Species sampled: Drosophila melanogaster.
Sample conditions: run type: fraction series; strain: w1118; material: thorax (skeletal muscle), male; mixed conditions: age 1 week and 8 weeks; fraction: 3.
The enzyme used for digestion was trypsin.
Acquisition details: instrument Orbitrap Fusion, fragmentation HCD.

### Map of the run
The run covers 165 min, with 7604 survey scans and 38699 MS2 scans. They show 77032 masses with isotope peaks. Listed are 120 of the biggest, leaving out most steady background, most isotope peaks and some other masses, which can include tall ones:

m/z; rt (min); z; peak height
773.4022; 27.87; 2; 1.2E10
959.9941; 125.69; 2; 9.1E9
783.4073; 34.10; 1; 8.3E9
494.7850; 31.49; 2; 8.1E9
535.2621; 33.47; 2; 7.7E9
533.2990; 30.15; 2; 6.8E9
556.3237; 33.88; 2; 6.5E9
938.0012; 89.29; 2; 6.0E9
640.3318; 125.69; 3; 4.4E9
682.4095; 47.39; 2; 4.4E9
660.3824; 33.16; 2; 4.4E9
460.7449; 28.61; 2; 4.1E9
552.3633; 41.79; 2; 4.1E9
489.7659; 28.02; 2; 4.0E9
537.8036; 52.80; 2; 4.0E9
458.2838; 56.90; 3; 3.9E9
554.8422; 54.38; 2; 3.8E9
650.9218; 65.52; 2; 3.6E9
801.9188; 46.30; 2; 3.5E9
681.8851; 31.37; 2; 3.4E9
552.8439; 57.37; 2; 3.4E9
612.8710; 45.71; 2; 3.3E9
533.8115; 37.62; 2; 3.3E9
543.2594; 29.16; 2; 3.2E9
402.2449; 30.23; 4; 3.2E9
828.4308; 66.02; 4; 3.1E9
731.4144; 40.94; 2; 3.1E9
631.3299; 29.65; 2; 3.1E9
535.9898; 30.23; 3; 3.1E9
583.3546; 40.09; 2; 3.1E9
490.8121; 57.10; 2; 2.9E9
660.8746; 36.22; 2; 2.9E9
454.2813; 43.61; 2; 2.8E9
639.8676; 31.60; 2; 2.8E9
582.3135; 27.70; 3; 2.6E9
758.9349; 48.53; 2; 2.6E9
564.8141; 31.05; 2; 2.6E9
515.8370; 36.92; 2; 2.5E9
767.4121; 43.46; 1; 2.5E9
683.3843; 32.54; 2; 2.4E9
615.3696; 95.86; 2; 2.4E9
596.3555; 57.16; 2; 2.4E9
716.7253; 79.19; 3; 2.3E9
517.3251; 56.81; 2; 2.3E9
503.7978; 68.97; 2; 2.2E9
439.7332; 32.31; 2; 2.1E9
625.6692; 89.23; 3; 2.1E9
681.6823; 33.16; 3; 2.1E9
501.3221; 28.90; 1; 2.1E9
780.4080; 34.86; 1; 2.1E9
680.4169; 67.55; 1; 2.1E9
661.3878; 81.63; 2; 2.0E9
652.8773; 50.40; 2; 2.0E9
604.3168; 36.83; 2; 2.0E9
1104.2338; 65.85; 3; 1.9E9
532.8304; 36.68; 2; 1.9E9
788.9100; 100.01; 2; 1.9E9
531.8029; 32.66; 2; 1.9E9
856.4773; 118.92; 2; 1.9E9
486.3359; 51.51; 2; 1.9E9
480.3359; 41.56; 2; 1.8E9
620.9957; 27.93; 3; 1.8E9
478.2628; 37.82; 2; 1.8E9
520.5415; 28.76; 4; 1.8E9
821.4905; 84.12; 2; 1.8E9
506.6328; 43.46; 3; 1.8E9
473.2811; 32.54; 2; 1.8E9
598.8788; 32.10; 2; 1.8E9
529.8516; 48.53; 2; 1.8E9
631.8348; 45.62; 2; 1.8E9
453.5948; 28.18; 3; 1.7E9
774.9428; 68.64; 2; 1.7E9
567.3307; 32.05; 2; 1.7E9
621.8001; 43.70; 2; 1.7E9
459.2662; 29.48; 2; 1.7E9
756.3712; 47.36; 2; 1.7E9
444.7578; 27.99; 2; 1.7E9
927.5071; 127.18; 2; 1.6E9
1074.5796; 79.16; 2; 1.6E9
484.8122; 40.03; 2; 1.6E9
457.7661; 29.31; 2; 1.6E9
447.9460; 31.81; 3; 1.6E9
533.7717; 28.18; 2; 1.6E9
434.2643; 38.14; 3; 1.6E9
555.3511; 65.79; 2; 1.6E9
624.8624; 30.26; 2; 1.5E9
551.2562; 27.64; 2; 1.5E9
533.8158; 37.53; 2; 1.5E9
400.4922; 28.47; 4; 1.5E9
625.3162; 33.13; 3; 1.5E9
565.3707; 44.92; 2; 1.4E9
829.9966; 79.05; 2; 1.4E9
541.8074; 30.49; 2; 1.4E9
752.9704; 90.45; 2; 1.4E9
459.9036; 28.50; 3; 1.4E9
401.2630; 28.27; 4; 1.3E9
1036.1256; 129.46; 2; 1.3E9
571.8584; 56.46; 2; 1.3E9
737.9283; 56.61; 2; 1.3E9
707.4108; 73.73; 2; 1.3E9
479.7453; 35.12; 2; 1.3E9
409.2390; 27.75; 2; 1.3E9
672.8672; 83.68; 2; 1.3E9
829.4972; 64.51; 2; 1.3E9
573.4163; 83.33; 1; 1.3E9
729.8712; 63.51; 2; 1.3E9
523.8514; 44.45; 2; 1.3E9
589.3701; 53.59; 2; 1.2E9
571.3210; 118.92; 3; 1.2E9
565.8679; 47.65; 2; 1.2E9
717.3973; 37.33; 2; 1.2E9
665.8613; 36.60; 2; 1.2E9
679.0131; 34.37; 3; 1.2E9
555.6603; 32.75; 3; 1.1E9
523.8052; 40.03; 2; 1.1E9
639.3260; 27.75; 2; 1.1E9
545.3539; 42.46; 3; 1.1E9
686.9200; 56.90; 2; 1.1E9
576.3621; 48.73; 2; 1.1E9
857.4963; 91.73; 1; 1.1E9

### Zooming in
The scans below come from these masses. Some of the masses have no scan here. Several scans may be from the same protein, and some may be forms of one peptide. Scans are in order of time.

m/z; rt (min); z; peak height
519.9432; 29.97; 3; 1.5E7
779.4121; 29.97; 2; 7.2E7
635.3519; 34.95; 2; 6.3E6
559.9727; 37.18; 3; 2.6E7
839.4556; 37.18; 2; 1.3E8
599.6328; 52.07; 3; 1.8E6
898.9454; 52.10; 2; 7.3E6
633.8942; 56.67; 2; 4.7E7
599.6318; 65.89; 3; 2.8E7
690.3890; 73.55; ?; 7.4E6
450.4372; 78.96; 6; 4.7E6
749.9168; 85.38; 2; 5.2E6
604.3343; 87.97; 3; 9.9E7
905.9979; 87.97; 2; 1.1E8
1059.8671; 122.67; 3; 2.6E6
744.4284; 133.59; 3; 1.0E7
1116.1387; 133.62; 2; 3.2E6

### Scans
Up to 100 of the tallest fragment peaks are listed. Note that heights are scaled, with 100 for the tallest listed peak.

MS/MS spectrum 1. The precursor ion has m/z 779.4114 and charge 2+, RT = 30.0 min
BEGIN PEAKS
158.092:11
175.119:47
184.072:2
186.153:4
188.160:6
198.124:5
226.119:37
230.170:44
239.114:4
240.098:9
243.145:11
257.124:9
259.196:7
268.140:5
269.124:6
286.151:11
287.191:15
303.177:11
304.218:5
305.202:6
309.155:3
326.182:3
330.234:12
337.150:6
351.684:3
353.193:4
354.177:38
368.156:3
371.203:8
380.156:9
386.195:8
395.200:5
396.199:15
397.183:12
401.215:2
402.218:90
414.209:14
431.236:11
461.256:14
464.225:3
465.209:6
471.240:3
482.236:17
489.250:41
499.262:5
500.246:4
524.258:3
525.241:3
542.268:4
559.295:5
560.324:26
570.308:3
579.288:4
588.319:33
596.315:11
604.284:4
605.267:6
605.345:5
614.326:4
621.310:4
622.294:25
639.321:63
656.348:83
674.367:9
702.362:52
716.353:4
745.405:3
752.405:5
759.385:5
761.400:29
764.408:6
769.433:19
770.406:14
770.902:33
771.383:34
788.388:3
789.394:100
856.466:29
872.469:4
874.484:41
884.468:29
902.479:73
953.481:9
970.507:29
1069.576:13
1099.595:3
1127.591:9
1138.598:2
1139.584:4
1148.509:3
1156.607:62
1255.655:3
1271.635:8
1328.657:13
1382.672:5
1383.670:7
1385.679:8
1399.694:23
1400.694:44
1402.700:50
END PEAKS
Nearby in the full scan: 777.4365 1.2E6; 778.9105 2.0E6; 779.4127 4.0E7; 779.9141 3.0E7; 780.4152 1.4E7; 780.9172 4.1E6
Call: [+229.1629]-GDSVNSLPQQQR [99%]
From: Embryonic polarity protein dorsal (dl, P15330)
Annotation: 158.092 (y1-NH3); 175.119 (y1); 198.124 (int PQ-CO); 226.119 (int PQ); 230.170 (tag ion); 257.124 (int QQ); 259.196 (a1); 286.151 (y2-NH3); 287.191 (b1); 303.177 (y2); 354.177 (int PQQ); 402.218 (b2); 414.209 (y3-NH3); 431.236 (y3); 461.256 (a3); 471.240 (b3-H2O); 482.236 (int PQQQ); 489.250 (b3); 542.268 (y4-NH3); 559.295 (y4); 560.324 (a4); 570.308 (b4-H2O); 588.319 (b4); 639.321 (y5-NH3); 656.348 (y5); 674.367 (a5); 702.362 (b5); 752.405 (y6-NH3); 761.400 (a6); 769.433 (y6); 770.406 (prec-H2O(2+)); 770.902 (prec-NH3(2+)); 771.383 (b6-H2O); 789.394 (b6); 856.466 (y7); 874.484 (a7); 884.468 (b7-H2O); 902.479 (b7); 953.481 (y8-NH3); 970.507 (y8); 1069.576 (y9); 1099.595 (a9); 1127.591 (b9); 1138.598 (y10-H2O); 1139.584 (y10-NH3); 1156.607 (y10); 1255.655 (b10); 1271.635 (y11)

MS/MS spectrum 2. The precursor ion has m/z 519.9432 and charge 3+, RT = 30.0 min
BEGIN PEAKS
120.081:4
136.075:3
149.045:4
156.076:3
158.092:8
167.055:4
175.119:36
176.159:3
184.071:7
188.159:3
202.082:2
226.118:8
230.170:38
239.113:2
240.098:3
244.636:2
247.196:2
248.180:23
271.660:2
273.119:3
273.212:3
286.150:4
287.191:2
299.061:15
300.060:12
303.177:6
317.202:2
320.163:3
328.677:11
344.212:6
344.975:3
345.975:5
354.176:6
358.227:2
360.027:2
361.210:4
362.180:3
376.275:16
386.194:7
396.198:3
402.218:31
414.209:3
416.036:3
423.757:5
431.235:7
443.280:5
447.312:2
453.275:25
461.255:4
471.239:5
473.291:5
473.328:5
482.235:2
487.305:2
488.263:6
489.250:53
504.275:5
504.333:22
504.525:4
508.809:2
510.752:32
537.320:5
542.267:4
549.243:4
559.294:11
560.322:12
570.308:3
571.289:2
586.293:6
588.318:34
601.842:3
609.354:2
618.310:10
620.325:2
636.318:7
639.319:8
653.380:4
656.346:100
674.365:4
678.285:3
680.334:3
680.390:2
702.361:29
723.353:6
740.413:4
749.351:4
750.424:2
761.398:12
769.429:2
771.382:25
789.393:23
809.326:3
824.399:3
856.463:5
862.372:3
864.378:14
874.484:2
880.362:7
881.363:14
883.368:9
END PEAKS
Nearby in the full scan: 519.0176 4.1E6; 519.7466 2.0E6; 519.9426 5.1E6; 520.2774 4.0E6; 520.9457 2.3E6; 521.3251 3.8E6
The same neutral mass as scan 1, in a different charge state and at about the same time. Recurring here: that scan's b6, y1, y2, y3, y4, y5, y6 and y7.
Call: [+229.1629]-GDSVNSLPQQQR [99%]
From: Embryonic polarity protein dorsal (dl, P15330)
Annotation: 158.092 (y1-NH3); 175.119 (y1); 184.071 (int NS-H2O); 202.082 (int NS); 226.118 (int PQ); 230.170 (tag ion); 286.150 (y2-NH3); 287.191 (b1); 303.177 (y2); 320.163 (y5-NH3(2+)); 328.677 (y5(2+)); 354.176 (int PQQ); 402.218 (b2); 414.209 (y3-NH3); 431.235 (y3); 461.255 (a3); 471.239 (b3-H2O); 482.235 (int PQQQ); 489.250 (b3); 542.267 (y4-NH3); 559.294 (y4); 560.322 (a4); 570.308 (b4-H2O); 588.318 (b4); 636.318 (y11(2+)); 639.319 (y5-NH3); 656.346 (y5); 674.365 (a5); 702.361 (b5); 761.398 (a6); 769.429 (y6); 771.382 (b6-H2O); 789.393 (b6); 856.463 (y7)

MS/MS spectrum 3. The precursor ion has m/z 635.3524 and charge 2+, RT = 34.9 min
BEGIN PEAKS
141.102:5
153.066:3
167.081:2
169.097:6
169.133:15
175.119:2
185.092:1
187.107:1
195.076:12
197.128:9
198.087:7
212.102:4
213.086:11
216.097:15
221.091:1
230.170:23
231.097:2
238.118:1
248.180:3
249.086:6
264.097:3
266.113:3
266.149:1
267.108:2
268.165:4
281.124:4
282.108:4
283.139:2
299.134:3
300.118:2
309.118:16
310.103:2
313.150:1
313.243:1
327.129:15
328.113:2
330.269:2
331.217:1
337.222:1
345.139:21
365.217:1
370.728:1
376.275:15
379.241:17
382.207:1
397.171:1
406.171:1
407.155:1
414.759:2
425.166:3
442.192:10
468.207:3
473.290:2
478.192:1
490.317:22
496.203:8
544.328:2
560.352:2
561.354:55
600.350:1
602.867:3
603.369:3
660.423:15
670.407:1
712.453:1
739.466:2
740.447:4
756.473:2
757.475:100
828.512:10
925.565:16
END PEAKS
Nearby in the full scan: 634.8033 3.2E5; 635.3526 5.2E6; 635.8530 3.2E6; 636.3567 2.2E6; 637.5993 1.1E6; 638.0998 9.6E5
Call: [+42.0106]-STNPAPVANK[+229.1629] [99%]
From: Trifunctional enzyme subunit alpha, mitochondrial (Mtpalpha, Q9V397)
Annotation: 141.102 (int PA-CO); 169.097 (int PA); 169.133 (int PV-CO); 197.128 (int PV); 198.087 (int TN-H2O); 212.102 (int NP); 213.086 (b2-H2O); 216.097 (int TN); 230.170 (tag ion); 231.097 (b2); 266.149 (int PAP); 268.165 (int APV); 283.139 (int NPA); 313.150 (int TNP); 327.129 (b3-H2O); 328.113 (b3-NH3); 345.139 (b3); 365.217 (int PAPV); 370.728 (y5-NH3(2+)); 376.275 (y1); 379.241 (y5(2+)); 382.207 (int PVAN); 414.759 (y6(2+)); 425.166 (b4-NH3); 442.192 (b4); 473.290 (y2-NH3); 490.317 (y2); 496.203 (b5-NH3); 544.328 (y3-NH3); 561.354 (y3); 660.423 (y4); 740.447 (y5-NH3); 757.475 (y5); 828.512 (y6); 925.565 (y7)

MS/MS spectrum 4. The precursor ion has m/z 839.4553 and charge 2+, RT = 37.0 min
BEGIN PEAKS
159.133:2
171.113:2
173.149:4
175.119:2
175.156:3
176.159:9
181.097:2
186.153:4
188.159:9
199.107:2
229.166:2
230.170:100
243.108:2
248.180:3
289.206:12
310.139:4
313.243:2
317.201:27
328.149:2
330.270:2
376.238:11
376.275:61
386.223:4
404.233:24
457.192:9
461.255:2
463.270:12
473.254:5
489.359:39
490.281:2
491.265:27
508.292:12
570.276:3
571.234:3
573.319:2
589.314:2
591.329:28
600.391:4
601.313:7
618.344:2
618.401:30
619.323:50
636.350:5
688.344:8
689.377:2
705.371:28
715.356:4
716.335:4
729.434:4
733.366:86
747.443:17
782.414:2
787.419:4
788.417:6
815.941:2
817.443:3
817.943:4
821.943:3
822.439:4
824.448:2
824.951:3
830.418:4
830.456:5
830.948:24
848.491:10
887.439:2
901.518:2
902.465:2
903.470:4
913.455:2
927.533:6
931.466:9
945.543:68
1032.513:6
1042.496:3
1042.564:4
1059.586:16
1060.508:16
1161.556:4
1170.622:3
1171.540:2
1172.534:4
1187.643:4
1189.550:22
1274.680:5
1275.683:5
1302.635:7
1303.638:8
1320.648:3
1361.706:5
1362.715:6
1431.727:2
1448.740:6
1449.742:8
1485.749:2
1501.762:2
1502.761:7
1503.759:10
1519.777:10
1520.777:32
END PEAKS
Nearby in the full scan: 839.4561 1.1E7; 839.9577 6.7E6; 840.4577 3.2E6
Call: [+229.1629]-SSSQNPTEELK[+229.1629] [99%]
From: Coenzyme Q8 (Coq8, Q9VYI6)
Annotation: 171.113 (int PT-CO); 181.097 (int PT-H2O); 199.107 (int PT); 230.170 (tag ion); 243.108 (int QN); 289.206 (a1); 310.139 (int PTE-H2O); 317.201 (b1); 328.149 (int PTE); 376.238 (a2); 376.275 (y1); 386.223 (b2-H2O); 404.233 (b2); 457.192 (int PTEE); 463.270 (a3); 473.254 (b3-H2O); 489.359 (y2); 491.265 (b3); 570.276 (int PTEEL); 591.329 (a4); 600.391 (y3-H2O); 601.313 (b4-H2O); 618.401 (y3); 619.323 (b4); 705.371 (a5); 715.356 (b5-H2O); 716.335 (b5-NH3); 729.434 (y4-H2O); 733.366 (b5); 747.443 (y4); 830.418 (b6); 830.456 (prec-H2O(2+)); 830.948 (prec-NH3(2+)); 848.491 (y5); 903.470 (a7); 913.455 (b7-H2O); 927.533 (y6-H2O); 931.466 (b7); 945.543 (y6); 1032.513 (a8); 1042.496 (b8-H2O); 1042.564 (y7-NH3); 1059.586 (y7); 1060.508 (b8); 1161.556 (a9); 1170.622 (y8-NH3); 1171.540 (b9-H2O); 1172.534 (b9-NH3); 1187.643 (y8); 1189.550 (b9); 1274.680 (y9); 1275.683 (y9 iso1); 1302.635 (b10); 1303.638 (b10 iso1); 1361.706 (y10); 1362.715 (y10 iso1)

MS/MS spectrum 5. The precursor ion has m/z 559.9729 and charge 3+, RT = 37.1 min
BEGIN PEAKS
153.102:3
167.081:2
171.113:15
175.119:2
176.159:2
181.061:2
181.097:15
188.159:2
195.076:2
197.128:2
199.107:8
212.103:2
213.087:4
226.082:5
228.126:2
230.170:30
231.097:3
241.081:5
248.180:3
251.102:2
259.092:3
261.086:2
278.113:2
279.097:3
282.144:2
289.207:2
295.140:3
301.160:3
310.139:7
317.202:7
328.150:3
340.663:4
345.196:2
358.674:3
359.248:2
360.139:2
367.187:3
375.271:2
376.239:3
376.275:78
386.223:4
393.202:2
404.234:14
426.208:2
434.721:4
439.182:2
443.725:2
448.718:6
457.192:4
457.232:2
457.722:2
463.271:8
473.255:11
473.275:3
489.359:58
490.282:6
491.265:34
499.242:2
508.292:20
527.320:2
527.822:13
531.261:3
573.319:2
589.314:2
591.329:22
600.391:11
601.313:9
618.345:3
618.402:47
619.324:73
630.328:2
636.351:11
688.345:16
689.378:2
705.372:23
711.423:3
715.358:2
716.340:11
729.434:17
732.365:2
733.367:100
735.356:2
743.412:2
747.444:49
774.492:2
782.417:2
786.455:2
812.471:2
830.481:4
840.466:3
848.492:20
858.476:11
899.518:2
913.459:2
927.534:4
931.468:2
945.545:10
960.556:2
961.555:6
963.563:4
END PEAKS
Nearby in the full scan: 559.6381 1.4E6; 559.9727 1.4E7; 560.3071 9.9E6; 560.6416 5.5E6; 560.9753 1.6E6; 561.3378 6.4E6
Same neutral mass as scan 4, at another charge and at about the same time. Shared peaks include scan 4's b5, b7, y1, y2, y3, y4, y5 and y6.
Call: [+229.1629]-SSSQNPTEELK[+229.1629] [99%]
From: Coenzyme Q8 (Coq8, Q9VYI6)
Annotation: 171.113 (int PT-CO); 181.097 (int PT-H2O); 199.107 (int PT); 212.103 (int NP); 213.087 (int TE-H2O); 230.170 (tag ion); 231.097 (int TE); 241.081 (int EE-H2O); 259.092 (int EE); 289.207 (a1); 310.139 (int PTE-H2O); 317.202 (b1); 328.150 (int PTE); 359.248 (y1-NH3); 360.139 (int TEE); 376.239 (a2); 376.275 (y1); 386.223 (b2-H2O); 404.234 (b2); 457.192 (int PTEE); 463.271 (a3); 473.255 (b3-H2O); 473.275 (y6(2+)); 489.359 (y2); 491.265 (b3); 591.329 (a4); 600.391 (y3-H2O); 601.313 (b4-H2O); 618.402 (y3); 619.324 (b4); 705.372 (a5); 715.358 (b5-H2O); 716.340 (b5-NH3); 729.434 (y4-H2O); 733.367 (b5); 747.444 (y4); 830.481 (y5-H2O); 848.492 (y5); 913.459 (b7-H2O); 927.534 (y6-H2O); 931.468 (b7); 945.545 (y6)

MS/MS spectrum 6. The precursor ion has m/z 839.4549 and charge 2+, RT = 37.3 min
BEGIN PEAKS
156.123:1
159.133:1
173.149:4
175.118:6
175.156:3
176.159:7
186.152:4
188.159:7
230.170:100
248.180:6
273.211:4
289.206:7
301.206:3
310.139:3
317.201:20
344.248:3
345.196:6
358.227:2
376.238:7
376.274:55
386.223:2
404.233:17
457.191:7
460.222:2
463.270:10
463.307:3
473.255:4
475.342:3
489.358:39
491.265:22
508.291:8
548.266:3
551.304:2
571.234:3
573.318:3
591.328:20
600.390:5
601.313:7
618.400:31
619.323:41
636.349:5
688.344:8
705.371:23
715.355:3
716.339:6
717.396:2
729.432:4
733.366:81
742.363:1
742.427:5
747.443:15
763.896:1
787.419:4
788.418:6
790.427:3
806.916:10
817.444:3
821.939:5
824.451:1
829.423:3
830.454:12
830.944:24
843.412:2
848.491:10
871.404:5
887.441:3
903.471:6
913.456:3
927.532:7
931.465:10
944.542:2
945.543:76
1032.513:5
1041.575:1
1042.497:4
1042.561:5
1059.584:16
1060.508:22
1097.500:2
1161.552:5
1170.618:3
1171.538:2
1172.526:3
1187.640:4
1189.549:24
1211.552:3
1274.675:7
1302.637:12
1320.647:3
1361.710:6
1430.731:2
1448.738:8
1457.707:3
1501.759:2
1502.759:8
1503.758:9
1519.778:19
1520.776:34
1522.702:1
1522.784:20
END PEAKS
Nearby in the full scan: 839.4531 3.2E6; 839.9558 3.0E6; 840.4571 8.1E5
Same precursor as scan 4 and at about the same time. The peaks in common include scan 4's y3, y4, y5, y6, y7, y8, y9 and y10.
Call: [+229.1629]-SSSQNPTEELK[+229.1629] [99%]
From: Coenzyme Q8 (Coq8, Q9VYI6)
Annotation: 230.170 (tag ion); 289.206 (a1); 317.201 (b1); 376.238 (a2); 376.274 (y1); 386.223 (b2-H2O); 404.233 (b2); 457.191 (int PTEE); 463.270 (a3); 473.255 (b3-H2O); 489.358 (y2); 491.265 (b3); 591.328 (a4); 600.390 (y3-H2O); 601.313 (b4-H2O); 618.400 (y3); 619.323 (b4); 705.371 (a5); 715.355 (b5-H2O); 716.339 (b5-NH3); 729.432 (y4-H2O); 733.366 (b5); 747.443 (y4); 830.454 (prec-H2O(2+)); 830.944 (prec-NH3(2+)); 848.491 (y5); 903.471 (a7); 913.456 (b7-H2O); 927.532 (y6-H2O); 931.465 (b7); 945.543 (y6); 1032.513 (a8); 1041.575 (y7-H2O); 1042.497 (b8-H2O); 1042.561 (y7-NH3); 1059.584 (y7); 1060.508 (b8); 1161.552 (a9); 1170.618 (y8-NH3); 1171.538 (b9-H2O); 1172.526 (b9-NH3); 1187.640 (y8); 1189.549 (b9); 1274.675 (y9); 1302.637 (b10); 1361.710 (y10)

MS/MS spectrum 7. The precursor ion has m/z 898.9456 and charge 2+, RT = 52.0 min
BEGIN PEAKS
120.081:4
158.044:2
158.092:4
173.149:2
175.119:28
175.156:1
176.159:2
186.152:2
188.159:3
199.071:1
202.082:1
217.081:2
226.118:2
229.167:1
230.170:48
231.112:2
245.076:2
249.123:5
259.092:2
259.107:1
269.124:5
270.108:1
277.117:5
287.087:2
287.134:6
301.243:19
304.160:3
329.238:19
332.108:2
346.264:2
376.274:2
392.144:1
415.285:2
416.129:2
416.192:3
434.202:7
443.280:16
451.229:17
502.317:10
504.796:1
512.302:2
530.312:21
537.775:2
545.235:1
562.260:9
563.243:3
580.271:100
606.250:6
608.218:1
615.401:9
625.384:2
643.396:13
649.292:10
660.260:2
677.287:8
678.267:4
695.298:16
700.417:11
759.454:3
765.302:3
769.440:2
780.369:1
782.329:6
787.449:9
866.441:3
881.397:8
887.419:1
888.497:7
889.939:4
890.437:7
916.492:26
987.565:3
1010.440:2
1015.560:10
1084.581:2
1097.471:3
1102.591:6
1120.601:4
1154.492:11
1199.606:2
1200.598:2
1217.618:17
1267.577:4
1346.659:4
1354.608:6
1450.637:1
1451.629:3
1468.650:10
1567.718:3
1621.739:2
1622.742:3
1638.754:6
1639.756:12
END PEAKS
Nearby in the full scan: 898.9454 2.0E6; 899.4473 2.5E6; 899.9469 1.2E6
Call: [+229.1629]-VNSLGSEVSDEFER [99%]
From: Trifunctional enzyme subunit alpha, mitochondrial (Mtpalpha, Q9V397)
Annotation: 120.081 (immonium F); 158.092 (y1-NH3); 175.119 (y1); 199.071 (int SE-H2O); 202.082 (int NS); 217.081 (int SE); 230.170 (tag ion); 245.076 (int DE); 249.123 (int EF-CO); 259.107 (int EF-H2O); 277.117 (int EF); 287.134 (y2-NH3); 301.243 (a1); 304.160 (y2); 329.238 (b1); 332.108 (int SDE); 392.144 (int DEF); 415.285 (a2); 434.202 (y3-NH3); 443.280 (b2); 451.229 (y3); 502.317 (a3); 512.302 (b3-H2O); 530.312 (b3); 562.260 (y4-H2O); 563.243 (y4-NH3); 580.271 (y4); 615.401 (a4); 625.384 (b4-H2O); 643.396 (b4); 677.287 (y5-H2O); 678.267 (y5-NH3); 695.298 (y5); 700.417 (b5); 759.454 (a6); 765.302 (y6-NH3); 769.440 (b6-H2O); 782.329 (y6); 787.449 (b6); 881.397 (y7); 888.497 (a7); 889.939 (prec-H2O(2+)); 890.437 (prec-NH3(2+)); 916.492 (b7); 987.565 (a8); 1010.440 (y8); 1015.560 (b8); 1084.581 (b9-H2O); 1097.471 (y9); 1102.591 (b9); 1154.492 (y10); 1199.606 (b10-H2O); 1200.598 (b10-NH3); 1217.618 (b10); 1267.577 (y11); 1346.659 (b11); 1354.608 (y12); 1450.637 (y13-H2O); 1451.629 (y13-NH3); 1468.650 (y13)

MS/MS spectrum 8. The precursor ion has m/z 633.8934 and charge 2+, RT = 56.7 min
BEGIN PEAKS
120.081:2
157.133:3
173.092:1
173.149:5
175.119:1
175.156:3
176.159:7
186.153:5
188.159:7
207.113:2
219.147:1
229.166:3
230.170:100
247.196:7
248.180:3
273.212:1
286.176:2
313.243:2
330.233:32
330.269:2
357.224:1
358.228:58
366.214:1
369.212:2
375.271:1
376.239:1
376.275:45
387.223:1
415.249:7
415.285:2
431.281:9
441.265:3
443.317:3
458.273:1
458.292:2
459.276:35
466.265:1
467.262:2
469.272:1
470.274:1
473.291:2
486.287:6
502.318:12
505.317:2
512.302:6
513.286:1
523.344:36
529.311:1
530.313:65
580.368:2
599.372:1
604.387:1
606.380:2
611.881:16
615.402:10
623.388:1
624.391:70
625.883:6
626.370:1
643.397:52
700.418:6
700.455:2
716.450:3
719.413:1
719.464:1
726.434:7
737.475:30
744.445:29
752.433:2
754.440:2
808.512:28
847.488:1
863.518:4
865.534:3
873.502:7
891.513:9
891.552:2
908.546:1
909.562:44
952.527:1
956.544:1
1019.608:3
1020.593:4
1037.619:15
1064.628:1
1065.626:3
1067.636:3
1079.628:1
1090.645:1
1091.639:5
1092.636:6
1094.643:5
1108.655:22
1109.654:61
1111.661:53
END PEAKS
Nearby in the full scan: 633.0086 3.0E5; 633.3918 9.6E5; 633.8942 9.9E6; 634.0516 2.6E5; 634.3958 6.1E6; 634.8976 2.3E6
Call: [+229.1629]-QTAITFK[+229.1629] [99%]
From: Embryonic polarity protein dorsal (dl, P15330)
Annotation: 120.081 (immonium F); 173.092 (int TA); 230.170 (tag ion); 286.176 (int TAI); 330.233 (a1); 358.228 (b1); 376.275 (y1); 387.223 (int TAIT); 431.281 (a2); 441.265 (b2-H2O); 459.276 (b2); 502.318 (a3); 512.302 (b3-H2O); 513.286 (b3-NH3); 523.344 (y2); 530.313 (b3); 606.380 (y3-H2O); 615.402 (a4); 624.391 (y3); 626.370 (b4-NH3); 643.397 (b4); 716.450 (a5); 719.464 (y4-H2O); 726.434 (b5-H2O); 737.475 (y4); 744.445 (b5); 808.512 (y5); 863.518 (a6); 873.502 (b6-H2O); 891.513 (b6); 891.552 (y6-H2O); 909.562 (y6)

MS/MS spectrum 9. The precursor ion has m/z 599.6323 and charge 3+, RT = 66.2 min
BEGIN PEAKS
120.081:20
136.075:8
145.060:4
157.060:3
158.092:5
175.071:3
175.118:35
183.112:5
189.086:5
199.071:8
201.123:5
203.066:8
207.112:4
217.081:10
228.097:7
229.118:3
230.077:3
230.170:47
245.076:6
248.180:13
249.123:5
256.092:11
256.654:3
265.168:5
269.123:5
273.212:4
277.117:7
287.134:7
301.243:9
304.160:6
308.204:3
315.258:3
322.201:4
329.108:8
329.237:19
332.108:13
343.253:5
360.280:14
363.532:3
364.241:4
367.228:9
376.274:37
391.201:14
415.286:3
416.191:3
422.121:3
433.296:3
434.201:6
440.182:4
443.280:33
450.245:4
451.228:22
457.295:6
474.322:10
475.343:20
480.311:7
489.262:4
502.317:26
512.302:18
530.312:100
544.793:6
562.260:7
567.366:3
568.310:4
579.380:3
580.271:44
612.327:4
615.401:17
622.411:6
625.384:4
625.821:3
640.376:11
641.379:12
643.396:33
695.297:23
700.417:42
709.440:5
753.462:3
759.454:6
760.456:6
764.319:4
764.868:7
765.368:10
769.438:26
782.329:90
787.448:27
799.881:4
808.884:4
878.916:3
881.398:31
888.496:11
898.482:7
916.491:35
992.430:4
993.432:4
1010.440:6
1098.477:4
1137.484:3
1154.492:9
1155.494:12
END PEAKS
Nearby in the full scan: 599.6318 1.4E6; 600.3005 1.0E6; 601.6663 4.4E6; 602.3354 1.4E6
Same neutral mass as scan 7, at another charge, but 14 min later. Recurring here: scan 7's y2, y3, y4, y5, y6, y7, y8 and y10.
Call: [+229.1629]-VNSLGSEVSDEFER [99%]
From: Trifunctional enzyme subunit alpha, mitochondrial (Mtpalpha, Q9V397)
Annotation: 120.081 (immonium F); 145.060 (int GS); 158.092 (y1-NH3); 175.071 (int SD-CO); 175.118 (y1); 183.112 (int SL-H2O); 189.086 (int SE-CO); 199.071 (int SE-H2O); 201.123 (int SL); 203.066 (int SD); 217.081 (int SE); 229.118 (int EV); 230.170 (tag ion); 245.076 (int DE); 249.123 (int EF-CO); 277.117 (int EF); 287.134 (y2-NH3); 301.243 (a1); 304.160 (y2); 329.237 (b1); 332.108 (int SDE); 415.286 (a2); 434.201 (y3-NH3); 443.280 (b2); 451.228 (y3); 502.317 (a3); 512.302 (b3-H2O); 530.312 (b3); 562.260 (y4-H2O); 580.271 (y4); 615.401 (a4); 625.384 (b4-H2O); 643.396 (b4); 695.297 (y5); 700.417 (b5); 759.454 (a6); 764.319 (y6-H2O); 769.438 (b6-H2O); 782.329 (y6); 787.448 (b6); 881.398 (y7); 888.496 (a7); 898.482 (b7-H2O); 916.491 (b7); 992.430 (y8-H2O); 993.432 (y8-H2O iso1); 1010.440 (y8); 1154.492 (y10); 1155.494 (y10 iso1)

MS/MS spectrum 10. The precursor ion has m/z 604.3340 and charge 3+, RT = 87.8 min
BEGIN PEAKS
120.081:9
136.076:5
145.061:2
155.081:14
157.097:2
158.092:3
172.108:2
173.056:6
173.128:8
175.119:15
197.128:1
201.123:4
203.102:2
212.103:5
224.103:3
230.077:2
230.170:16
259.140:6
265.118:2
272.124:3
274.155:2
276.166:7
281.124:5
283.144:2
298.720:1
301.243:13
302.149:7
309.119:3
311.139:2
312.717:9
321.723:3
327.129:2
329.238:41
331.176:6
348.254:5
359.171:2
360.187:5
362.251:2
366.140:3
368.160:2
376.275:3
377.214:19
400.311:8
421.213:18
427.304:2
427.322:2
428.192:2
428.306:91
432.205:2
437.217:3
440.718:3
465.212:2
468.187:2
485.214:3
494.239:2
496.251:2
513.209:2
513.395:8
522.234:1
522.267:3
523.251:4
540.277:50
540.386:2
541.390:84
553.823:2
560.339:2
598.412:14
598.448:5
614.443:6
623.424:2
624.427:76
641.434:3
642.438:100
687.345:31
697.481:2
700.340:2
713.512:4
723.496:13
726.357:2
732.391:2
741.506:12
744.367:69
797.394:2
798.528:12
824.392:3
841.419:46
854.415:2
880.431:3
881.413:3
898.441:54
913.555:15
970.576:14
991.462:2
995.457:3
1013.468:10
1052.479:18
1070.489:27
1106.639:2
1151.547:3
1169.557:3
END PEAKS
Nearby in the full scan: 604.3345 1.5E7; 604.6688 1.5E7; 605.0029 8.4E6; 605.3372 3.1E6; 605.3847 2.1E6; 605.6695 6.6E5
Call: [+229.1629]-VVITVGDGPGFYTTR [99%]
From: Trifunctional enzyme subunit alpha, mitochondrial (Mtpalpha, Q9V397)
Annotation: 120.081 (immonium F); 136.076 (immonium Y); 145.061 (int GD-CO); 155.081 (int GP); 157.097 (int VG); 158.092 (y1-NH3); 173.056 (int GD); 173.128 (int TV-CO); 175.119 (y1); 201.123 (int TV); 203.102 (int TT); 212.103 (int GPG); 230.077 (int GDG); 230.170 (tag ion); 259.140 (y2-NH3); 265.118 (int YT); 272.124 (int VGD); 276.166 (y2); 283.144 (int FY-CO); 301.243 (a1); 302.149 (int PGF); 311.139 (int FY); 327.129 (int GDGP); 329.238 (b1); 359.171 (int GPGF); 360.187 (y3-NH3); 368.160 (int GFY); 377.214 (y3); 400.311 (a2); 421.213 (y7(2+)); 428.306 (b2); 440.718 (y8-H2O(2+)); 465.212 (int PGFY); 513.395 (a3); 522.267 (y4-H2O); 523.251 (y4-NH3); 540.277 (y4); 541.390 (b3); 614.443 (a4); 624.427 (b4-H2O); 642.438 (b4); 687.345 (y5); 713.512 (a5); 723.496 (b5-H2O); 726.357 (y6-H2O); 741.506 (b5); 744.367 (y6); 798.528 (b6); 824.392 (y7-NH3); 841.419 (y7); 880.431 (y8-H2O); 881.413 (y8-NH3); 898.441 (y8); 913.555 (b7); 970.576 (b8); 995.457 (y9-H2O); 1013.468 (y9); 1052.479 (y10-H2O); 1070.489 (y10); 1106.639 (b10-H2O); 1151.547 (y11-H2O); 1169.557 (y11)

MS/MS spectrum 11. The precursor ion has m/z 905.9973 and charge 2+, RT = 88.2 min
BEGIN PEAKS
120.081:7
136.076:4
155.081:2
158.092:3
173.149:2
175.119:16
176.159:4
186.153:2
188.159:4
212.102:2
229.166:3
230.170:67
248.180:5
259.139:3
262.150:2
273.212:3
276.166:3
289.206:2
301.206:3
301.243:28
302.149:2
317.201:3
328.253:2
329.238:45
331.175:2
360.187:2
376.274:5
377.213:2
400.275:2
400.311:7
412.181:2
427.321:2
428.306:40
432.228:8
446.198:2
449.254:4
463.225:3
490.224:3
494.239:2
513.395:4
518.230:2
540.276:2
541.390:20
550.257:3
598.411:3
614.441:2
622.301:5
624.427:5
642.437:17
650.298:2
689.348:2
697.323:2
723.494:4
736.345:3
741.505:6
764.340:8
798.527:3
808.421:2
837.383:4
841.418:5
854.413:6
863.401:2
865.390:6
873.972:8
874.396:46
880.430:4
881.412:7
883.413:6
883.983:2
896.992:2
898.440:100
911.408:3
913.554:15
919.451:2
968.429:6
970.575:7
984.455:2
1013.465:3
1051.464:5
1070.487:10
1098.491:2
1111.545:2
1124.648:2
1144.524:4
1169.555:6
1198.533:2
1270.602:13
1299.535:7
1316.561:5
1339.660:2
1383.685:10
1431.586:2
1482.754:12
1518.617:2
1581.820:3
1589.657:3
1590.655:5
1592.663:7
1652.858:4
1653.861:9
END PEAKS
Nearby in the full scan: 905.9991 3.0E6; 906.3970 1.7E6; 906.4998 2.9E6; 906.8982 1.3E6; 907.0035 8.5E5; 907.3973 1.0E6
Same neutral mass as scan 10, at another charge and at about the same time. Shared peaks include scan 10's y2, y3, y4, y7, y8, y9, y10 and y11.
Call: [+229.1629]-VVITVGDGPGFYTTR [99%]
From: Trifunctional enzyme subunit alpha, mitochondrial (Mtpalpha, Q9V397)
Annotation: 120.081 (immonium F); 136.076 (immonium Y); 155.081 (int GP); 158.092 (y1-NH3); 175.119 (y1); 212.102 (int GPG); 230.170 (tag ion); 259.139 (y2-NH3); 276.166 (y2); 301.243 (a1); 302.149 (int PGF); 329.238 (b1); 360.187 (y3-NH3); 377.213 (y3); 400.311 (a2); 428.306 (b2); 513.395 (a3); 540.276 (y4); 541.390 (b3); 614.441 (a4); 624.427 (b4-H2O); 642.437 (b4); 723.494 (b5-H2O); 741.505 (b5); 798.527 (b6); 841.418 (y7); 880.430 (y8-H2O); 881.412 (y8-NH3); 896.992 (prec-H2O(2+)); 898.440 (y8); 913.554 (b7); 970.575 (b8); 1013.465 (y9); 1070.487 (y10); 1124.648 (b10); 1169.555 (y11); 1270.602 (y12); 1383.685 (y13); 1482.754 (y14)

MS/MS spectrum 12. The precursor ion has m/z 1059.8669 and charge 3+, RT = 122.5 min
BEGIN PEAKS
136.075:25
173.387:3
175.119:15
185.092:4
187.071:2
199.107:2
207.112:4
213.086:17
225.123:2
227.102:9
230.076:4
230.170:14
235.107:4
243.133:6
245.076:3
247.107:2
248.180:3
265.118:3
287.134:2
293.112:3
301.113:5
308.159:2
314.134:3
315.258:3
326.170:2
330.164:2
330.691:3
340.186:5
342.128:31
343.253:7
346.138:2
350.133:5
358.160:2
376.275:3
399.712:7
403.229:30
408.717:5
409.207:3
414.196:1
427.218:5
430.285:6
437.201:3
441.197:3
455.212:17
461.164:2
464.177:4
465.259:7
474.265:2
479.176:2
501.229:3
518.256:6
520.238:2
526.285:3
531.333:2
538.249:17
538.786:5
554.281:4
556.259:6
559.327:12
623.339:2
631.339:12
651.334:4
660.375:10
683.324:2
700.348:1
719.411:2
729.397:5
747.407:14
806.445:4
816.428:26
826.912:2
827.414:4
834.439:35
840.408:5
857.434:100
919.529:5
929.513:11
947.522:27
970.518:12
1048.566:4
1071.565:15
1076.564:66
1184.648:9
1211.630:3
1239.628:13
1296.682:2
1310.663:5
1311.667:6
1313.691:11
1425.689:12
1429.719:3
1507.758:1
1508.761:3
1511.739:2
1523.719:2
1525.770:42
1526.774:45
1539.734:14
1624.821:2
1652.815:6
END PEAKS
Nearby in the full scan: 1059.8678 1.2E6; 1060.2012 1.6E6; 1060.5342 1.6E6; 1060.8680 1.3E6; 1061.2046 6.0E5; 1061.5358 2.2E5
Call: [+229.1629]-LSETSSIEYADNIPDELTIPEIDVER [99%]
From: Calcium-transporting ATPase (PMCA, E6EK18)
Annotation: 136.075 (immonium Y); 175.119 (y1); 185.092 (int PD-CO); 187.071 (int AD); 199.107 (int PE-CO); 207.112 (int YA-CO); 213.086 (int PD); 225.123 (int IE-H2O); 227.102 (int PE); 230.076 (int DN); 230.170 (tag ion); 235.107 (int YA); 243.133 (int IE); 245.076 (int DE); 265.118 (int EY-CO); 287.134 (y2-NH3); 293.112 (int EY); 301.113 (int ADN); 315.258 (a1); 326.170 (int IPD); 330.164 (int SIE); 340.186 (int IPE); 342.128 (int PDE); 343.253 (b1); 350.133 (int YAD); 358.160 (int DEL); 403.229 (y3); 414.196 (int ADNI); 430.285 (b2); 455.212 (int IPDE); 464.177 (int YADN); 479.176 (int EYAD); 501.229 (y4-NH3); 518.256 (y4); 531.333 (a3); 554.281 (int PEIDV); 556.259 (int PDELT); 559.327 (b3); 631.339 (y5); 660.375 (b4); 683.324 (int PEIDVE); 719.411 (a5); 729.397 (b5-H2O); 747.407 (b5); 806.445 (a6); 816.428 (b6-H2O); 834.439 (b6); 840.408 (y7-NH3); 857.434 (y7); 919.529 (a7); 929.513 (b7-H2O); 947.522 (b7); 970.518 (y8); 1048.566 (a8); 1071.565 (y9); 1076.564 (b8); 1184.648 (y10); 1211.630 (a9); 1239.628 (b9); 1310.663 (b10); 1311.667 (b10 iso1); 1313.691 (y11); 1425.689 (b11); 1507.758 (y13-H2O); 1511.739 (a12); 1525.770 (y13); 1526.774 (y13 iso1); 1539.734 (b12); 1624.821 (a13); 1652.815 (b13)

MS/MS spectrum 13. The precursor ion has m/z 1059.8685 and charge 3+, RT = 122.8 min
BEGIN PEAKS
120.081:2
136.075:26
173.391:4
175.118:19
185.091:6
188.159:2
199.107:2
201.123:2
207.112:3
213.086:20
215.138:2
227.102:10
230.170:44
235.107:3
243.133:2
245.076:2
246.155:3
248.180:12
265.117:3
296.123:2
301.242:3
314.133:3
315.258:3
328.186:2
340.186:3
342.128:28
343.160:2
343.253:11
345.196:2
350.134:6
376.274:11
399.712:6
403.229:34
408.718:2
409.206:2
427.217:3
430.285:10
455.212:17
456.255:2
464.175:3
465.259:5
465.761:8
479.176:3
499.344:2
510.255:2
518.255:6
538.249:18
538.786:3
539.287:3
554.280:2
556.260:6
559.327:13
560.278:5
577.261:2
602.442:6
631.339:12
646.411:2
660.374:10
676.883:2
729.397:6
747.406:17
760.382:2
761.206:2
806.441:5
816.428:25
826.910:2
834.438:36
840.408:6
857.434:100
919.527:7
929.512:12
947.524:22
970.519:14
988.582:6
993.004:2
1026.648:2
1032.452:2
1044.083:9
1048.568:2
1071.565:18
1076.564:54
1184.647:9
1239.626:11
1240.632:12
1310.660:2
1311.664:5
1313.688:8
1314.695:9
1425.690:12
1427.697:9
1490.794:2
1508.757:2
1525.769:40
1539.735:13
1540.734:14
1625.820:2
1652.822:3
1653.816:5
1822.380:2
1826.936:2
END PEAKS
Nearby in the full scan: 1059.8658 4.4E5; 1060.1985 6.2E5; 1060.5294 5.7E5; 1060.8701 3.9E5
Same precursor as scan 12 and at about the same time. Shared peaks include scan 12's y4, y5, y7, y8, y9, y10, y11 and y13.
Call: [+229.1629]-LSETSSIEYADNIPDELTIPEIDVER [99%]
From: Calcium-transporting ATPase (PMCA, E6EK18)
Annotation: 136.075 (immonium Y); 175.118 (y1); 185.091 (int PD-CO); 199.107 (int PE-CO); 201.123 (int SI); 207.112 (int YA-CO); 213.086 (int PD); 215.138 (int LT); 227.102 (int PE); 230.170 (tag ion); 235.107 (int YA); 243.133 (int IE); 245.076 (int DE); 315.258 (a1); 328.186 (int IDV); 340.186 (int IPE); 342.128 (int PDE); 343.160 (int DNI); 343.253 (b1); 350.134 (int YAD); 403.229 (y3); 430.285 (b2); 455.212 (int IPDE); 464.175 (int YADN); 479.176 (int EYAD); 518.255 (y4); 554.280 (int PEIDV); 556.260 (int PDELT); 559.327 (b3); 631.339 (y5); 660.374 (b4); 729.397 (b5-H2O); 747.406 (b5); 760.382 (y6); 806.441 (a6); 816.428 (b6-H2O); 834.438 (b6); 840.408 (y7-NH3); 857.434 (y7); 919.527 (a7); 929.512 (b7-H2O); 947.524 (b7); 970.519 (y8); 1048.568 (a8); 1071.565 (y9); 1076.564 (b8); 1184.647 (y10); 1239.626 (b9); 1240.632 (b9 iso1); 1310.660 (b10); 1313.688 (y11); 1314.695 (y11 iso1); 1425.690 (b11); 1508.757 (y13-NH3); 1525.769 (y13); 1539.735 (b12); 1540.734 (b12 iso1); 1652.822 (b13); 1653.816 (b13 iso1)

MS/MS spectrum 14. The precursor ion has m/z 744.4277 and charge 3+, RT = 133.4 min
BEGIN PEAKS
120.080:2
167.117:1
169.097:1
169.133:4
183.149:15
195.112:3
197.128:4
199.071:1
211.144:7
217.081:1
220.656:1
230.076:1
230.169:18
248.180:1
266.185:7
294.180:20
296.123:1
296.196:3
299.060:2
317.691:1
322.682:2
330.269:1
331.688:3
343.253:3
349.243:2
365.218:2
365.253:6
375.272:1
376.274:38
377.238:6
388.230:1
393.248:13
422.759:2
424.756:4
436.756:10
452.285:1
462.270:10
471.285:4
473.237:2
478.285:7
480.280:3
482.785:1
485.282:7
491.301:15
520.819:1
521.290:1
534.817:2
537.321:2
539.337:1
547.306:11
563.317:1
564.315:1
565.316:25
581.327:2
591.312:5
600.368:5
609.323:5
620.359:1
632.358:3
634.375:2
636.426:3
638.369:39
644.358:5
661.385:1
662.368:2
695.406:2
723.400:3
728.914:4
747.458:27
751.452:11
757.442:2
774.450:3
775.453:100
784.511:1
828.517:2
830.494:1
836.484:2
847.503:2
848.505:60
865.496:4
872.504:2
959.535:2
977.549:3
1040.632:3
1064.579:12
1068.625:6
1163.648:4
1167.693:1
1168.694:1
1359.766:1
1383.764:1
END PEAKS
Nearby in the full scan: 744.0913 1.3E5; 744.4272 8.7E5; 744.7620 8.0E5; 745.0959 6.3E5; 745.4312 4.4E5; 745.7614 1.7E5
Call: [+229.1629]-FTSPLPPVVSEPIFDK[+229.1629] [99%]
From: Embryonic polarity protein dorsal (dl, P15330)
Annotation: 120.080 (immonium F); 167.117 (int PP-CO); 169.133 (int PV-CO); 183.149 (int PL-CO); 195.112 (int PP); 197.128 (int PV); 199.071 (int SE-H2O); 211.144 (int PL); 217.081 (int SE); 230.169 (tag ion); 294.180 (int PPV); 296.196 (int PVV); 349.243 (a1); 376.274 (y1); 377.238 (b1); 393.248 (int PPVV); 424.756 (y5(2+)); 473.237 (int PIFD); 478.285 (b2); 480.280 (int PPVVS); 491.301 (y2); 537.321 (a3); 547.306 (b3-H2O); 565.316 (b3); 609.323 (int PPVVSE); 620.359 (y3-H2O); 634.375 (a4); 638.369 (y3); 644.358 (b4-H2O); 662.368 (b4); 728.914 (y11(2+)); 747.458 (a5); 751.452 (y4); 757.442 (b5-H2O); 775.453 (b5); 830.494 (y5-H2O); 848.505 (y5); 872.504 (b6); 959.535 (y6-H2O); 977.549 (y6); 1040.632 (a8); 1064.579 (y7); 1068.625 (b8); 1163.648 (y8); 1167.693 (b9); 1168.694 (b9 iso1); 1359.766 (y10); 1383.764 (b11)

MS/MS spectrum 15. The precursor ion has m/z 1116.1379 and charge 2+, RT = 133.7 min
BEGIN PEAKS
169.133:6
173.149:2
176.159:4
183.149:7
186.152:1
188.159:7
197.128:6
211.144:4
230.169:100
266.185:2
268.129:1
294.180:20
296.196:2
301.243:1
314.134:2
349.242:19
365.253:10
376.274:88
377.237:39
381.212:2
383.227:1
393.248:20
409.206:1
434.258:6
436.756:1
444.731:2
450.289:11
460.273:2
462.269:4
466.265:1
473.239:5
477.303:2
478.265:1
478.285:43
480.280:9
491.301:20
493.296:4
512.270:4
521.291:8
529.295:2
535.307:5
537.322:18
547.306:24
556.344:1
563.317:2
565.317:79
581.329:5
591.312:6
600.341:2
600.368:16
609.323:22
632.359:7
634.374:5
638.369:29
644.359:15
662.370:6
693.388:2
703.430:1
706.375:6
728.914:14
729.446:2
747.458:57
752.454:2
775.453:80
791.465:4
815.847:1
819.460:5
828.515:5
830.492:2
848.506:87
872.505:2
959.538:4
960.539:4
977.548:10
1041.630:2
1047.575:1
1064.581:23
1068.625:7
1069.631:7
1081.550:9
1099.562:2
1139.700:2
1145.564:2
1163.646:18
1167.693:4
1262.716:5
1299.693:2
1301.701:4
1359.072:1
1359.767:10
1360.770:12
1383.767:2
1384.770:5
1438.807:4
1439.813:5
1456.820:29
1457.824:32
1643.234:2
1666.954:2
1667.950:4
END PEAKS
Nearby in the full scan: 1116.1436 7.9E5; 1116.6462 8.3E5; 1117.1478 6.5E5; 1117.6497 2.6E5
The same neutral mass as scan 14, in a different charge state and at about the same time. The peaks in common include scan 14's y2, y3, y5, y6, y7, y8, y10 and y11(2+).
Call: [+229.1629]-FTSPLPPVVSEPIFDK[+229.1629] [99%]
From: Embryonic polarity protein dorsal (dl, P15330)
Annotation: 169.133 (int PV-CO); 183.149 (int PL-CO); 197.128 (int PV); 211.144 (int PL); 230.169 (tag ion); 294.180 (int PPV); 296.196 (int PVV); 314.134 (int SEP); 349.242 (a1); 376.274 (y1); 377.237 (b1); 383.227 (int PVVS); 393.248 (int PPVV); 450.289 (a2); 460.273 (b2-H2O); 473.239 (int PIFD); 478.285 (b2); 480.280 (int PPVVS); 491.301 (y2); 512.270 (int PVVSE); 537.322 (a3); 547.306 (b3-H2O); 565.317 (b3); 609.323 (int PPVVSE); 634.374 (a4); 638.369 (y3); 644.359 (b4-H2O); 662.370 (b4); 728.914 (y11(2+)); 747.458 (a5); 775.453 (b5); 830.492 (y5-H2O); 848.506 (y5); 872.505 (b6); 959.538 (y6-H2O); 960.539 (y6-H2O iso1); 977.548 (y6); 1064.581 (y7); 1068.625 (b8); 1069.631 (b8 iso1); 1139.700 (a9); 1163.646 (y8); 1167.693 (b9); 1262.716 (y9); 1359.767 (y10); 1360.770 (y10 iso1); 1383.767 (b11); 1438.807 (y11-H2O); 1439.813 (y11-H2O iso1); 1456.820 (y11); 1457.824 (y11 iso1); 1666.954 (y13); 1667.950 (y13 iso1)

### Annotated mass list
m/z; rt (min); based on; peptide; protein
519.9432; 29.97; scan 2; [+229.1629]-GDSVNSLPQQQR; dl
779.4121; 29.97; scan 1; [+229.1629]-GDSVNSLPQQQR; dl
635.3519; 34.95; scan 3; [+42.0106]-STNPAPVANK[+229.1629]; Mtpalpha
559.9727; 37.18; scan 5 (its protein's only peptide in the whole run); [+229.1629]-SSSQNPTEELK[+229.1629]; Coq8 (rests on one peptide)
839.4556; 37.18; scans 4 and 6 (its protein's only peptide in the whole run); [+229.1629]-SSSQNPTEELK[+229.1629]; Coq8 (rests on one peptide)
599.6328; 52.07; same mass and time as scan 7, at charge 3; [+229.1629]-VNSLGSEVSDEFER; Mtpalpha
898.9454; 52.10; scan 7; [+229.1629]-VNSLGSEVSDEFER; Mtpalpha
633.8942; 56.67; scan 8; [+229.1629]-QTAITFK[+229.1629]; dl
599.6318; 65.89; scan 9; [+229.1629]-VNSLGSEVSDEFER; Mtpalpha
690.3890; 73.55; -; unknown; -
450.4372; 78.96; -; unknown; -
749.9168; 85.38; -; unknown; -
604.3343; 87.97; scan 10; [+229.1629]-VVITVGDGPGFYTTR; Mtpalpha
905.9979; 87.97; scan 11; [+229.1629]-VVITVGDGPGFYTTR; Mtpalpha
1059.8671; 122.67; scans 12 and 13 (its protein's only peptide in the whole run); [+229.1629]-LSETSSIEYADNIPDELTIPEIDVER; PMCA (rests on one peptide)
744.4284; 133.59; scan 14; [+229.1629]-FTSPLPPVVSEPIFDK[+229.1629]; dl
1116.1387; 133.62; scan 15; [+229.1629]-FTSPLPPVVSEPIFDK[+229.1629]; dl

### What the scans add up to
- Scans 1, 2, 8, 14 and 15: 3 peptides of Embryonic polarity protein dorsal (dl, P15330). These scans cover residues 204-219, 283-289 and 868-879 of its 999 residues.
- Scans 3, 7, 9, 10 and 11: 3 peptides of Trifunctional enzyme subunit alpha, mitochondrial (Mtpalpha, Q9V397). These scans cover residues 41-50, 72-85 and 547-561 of its 783 residues.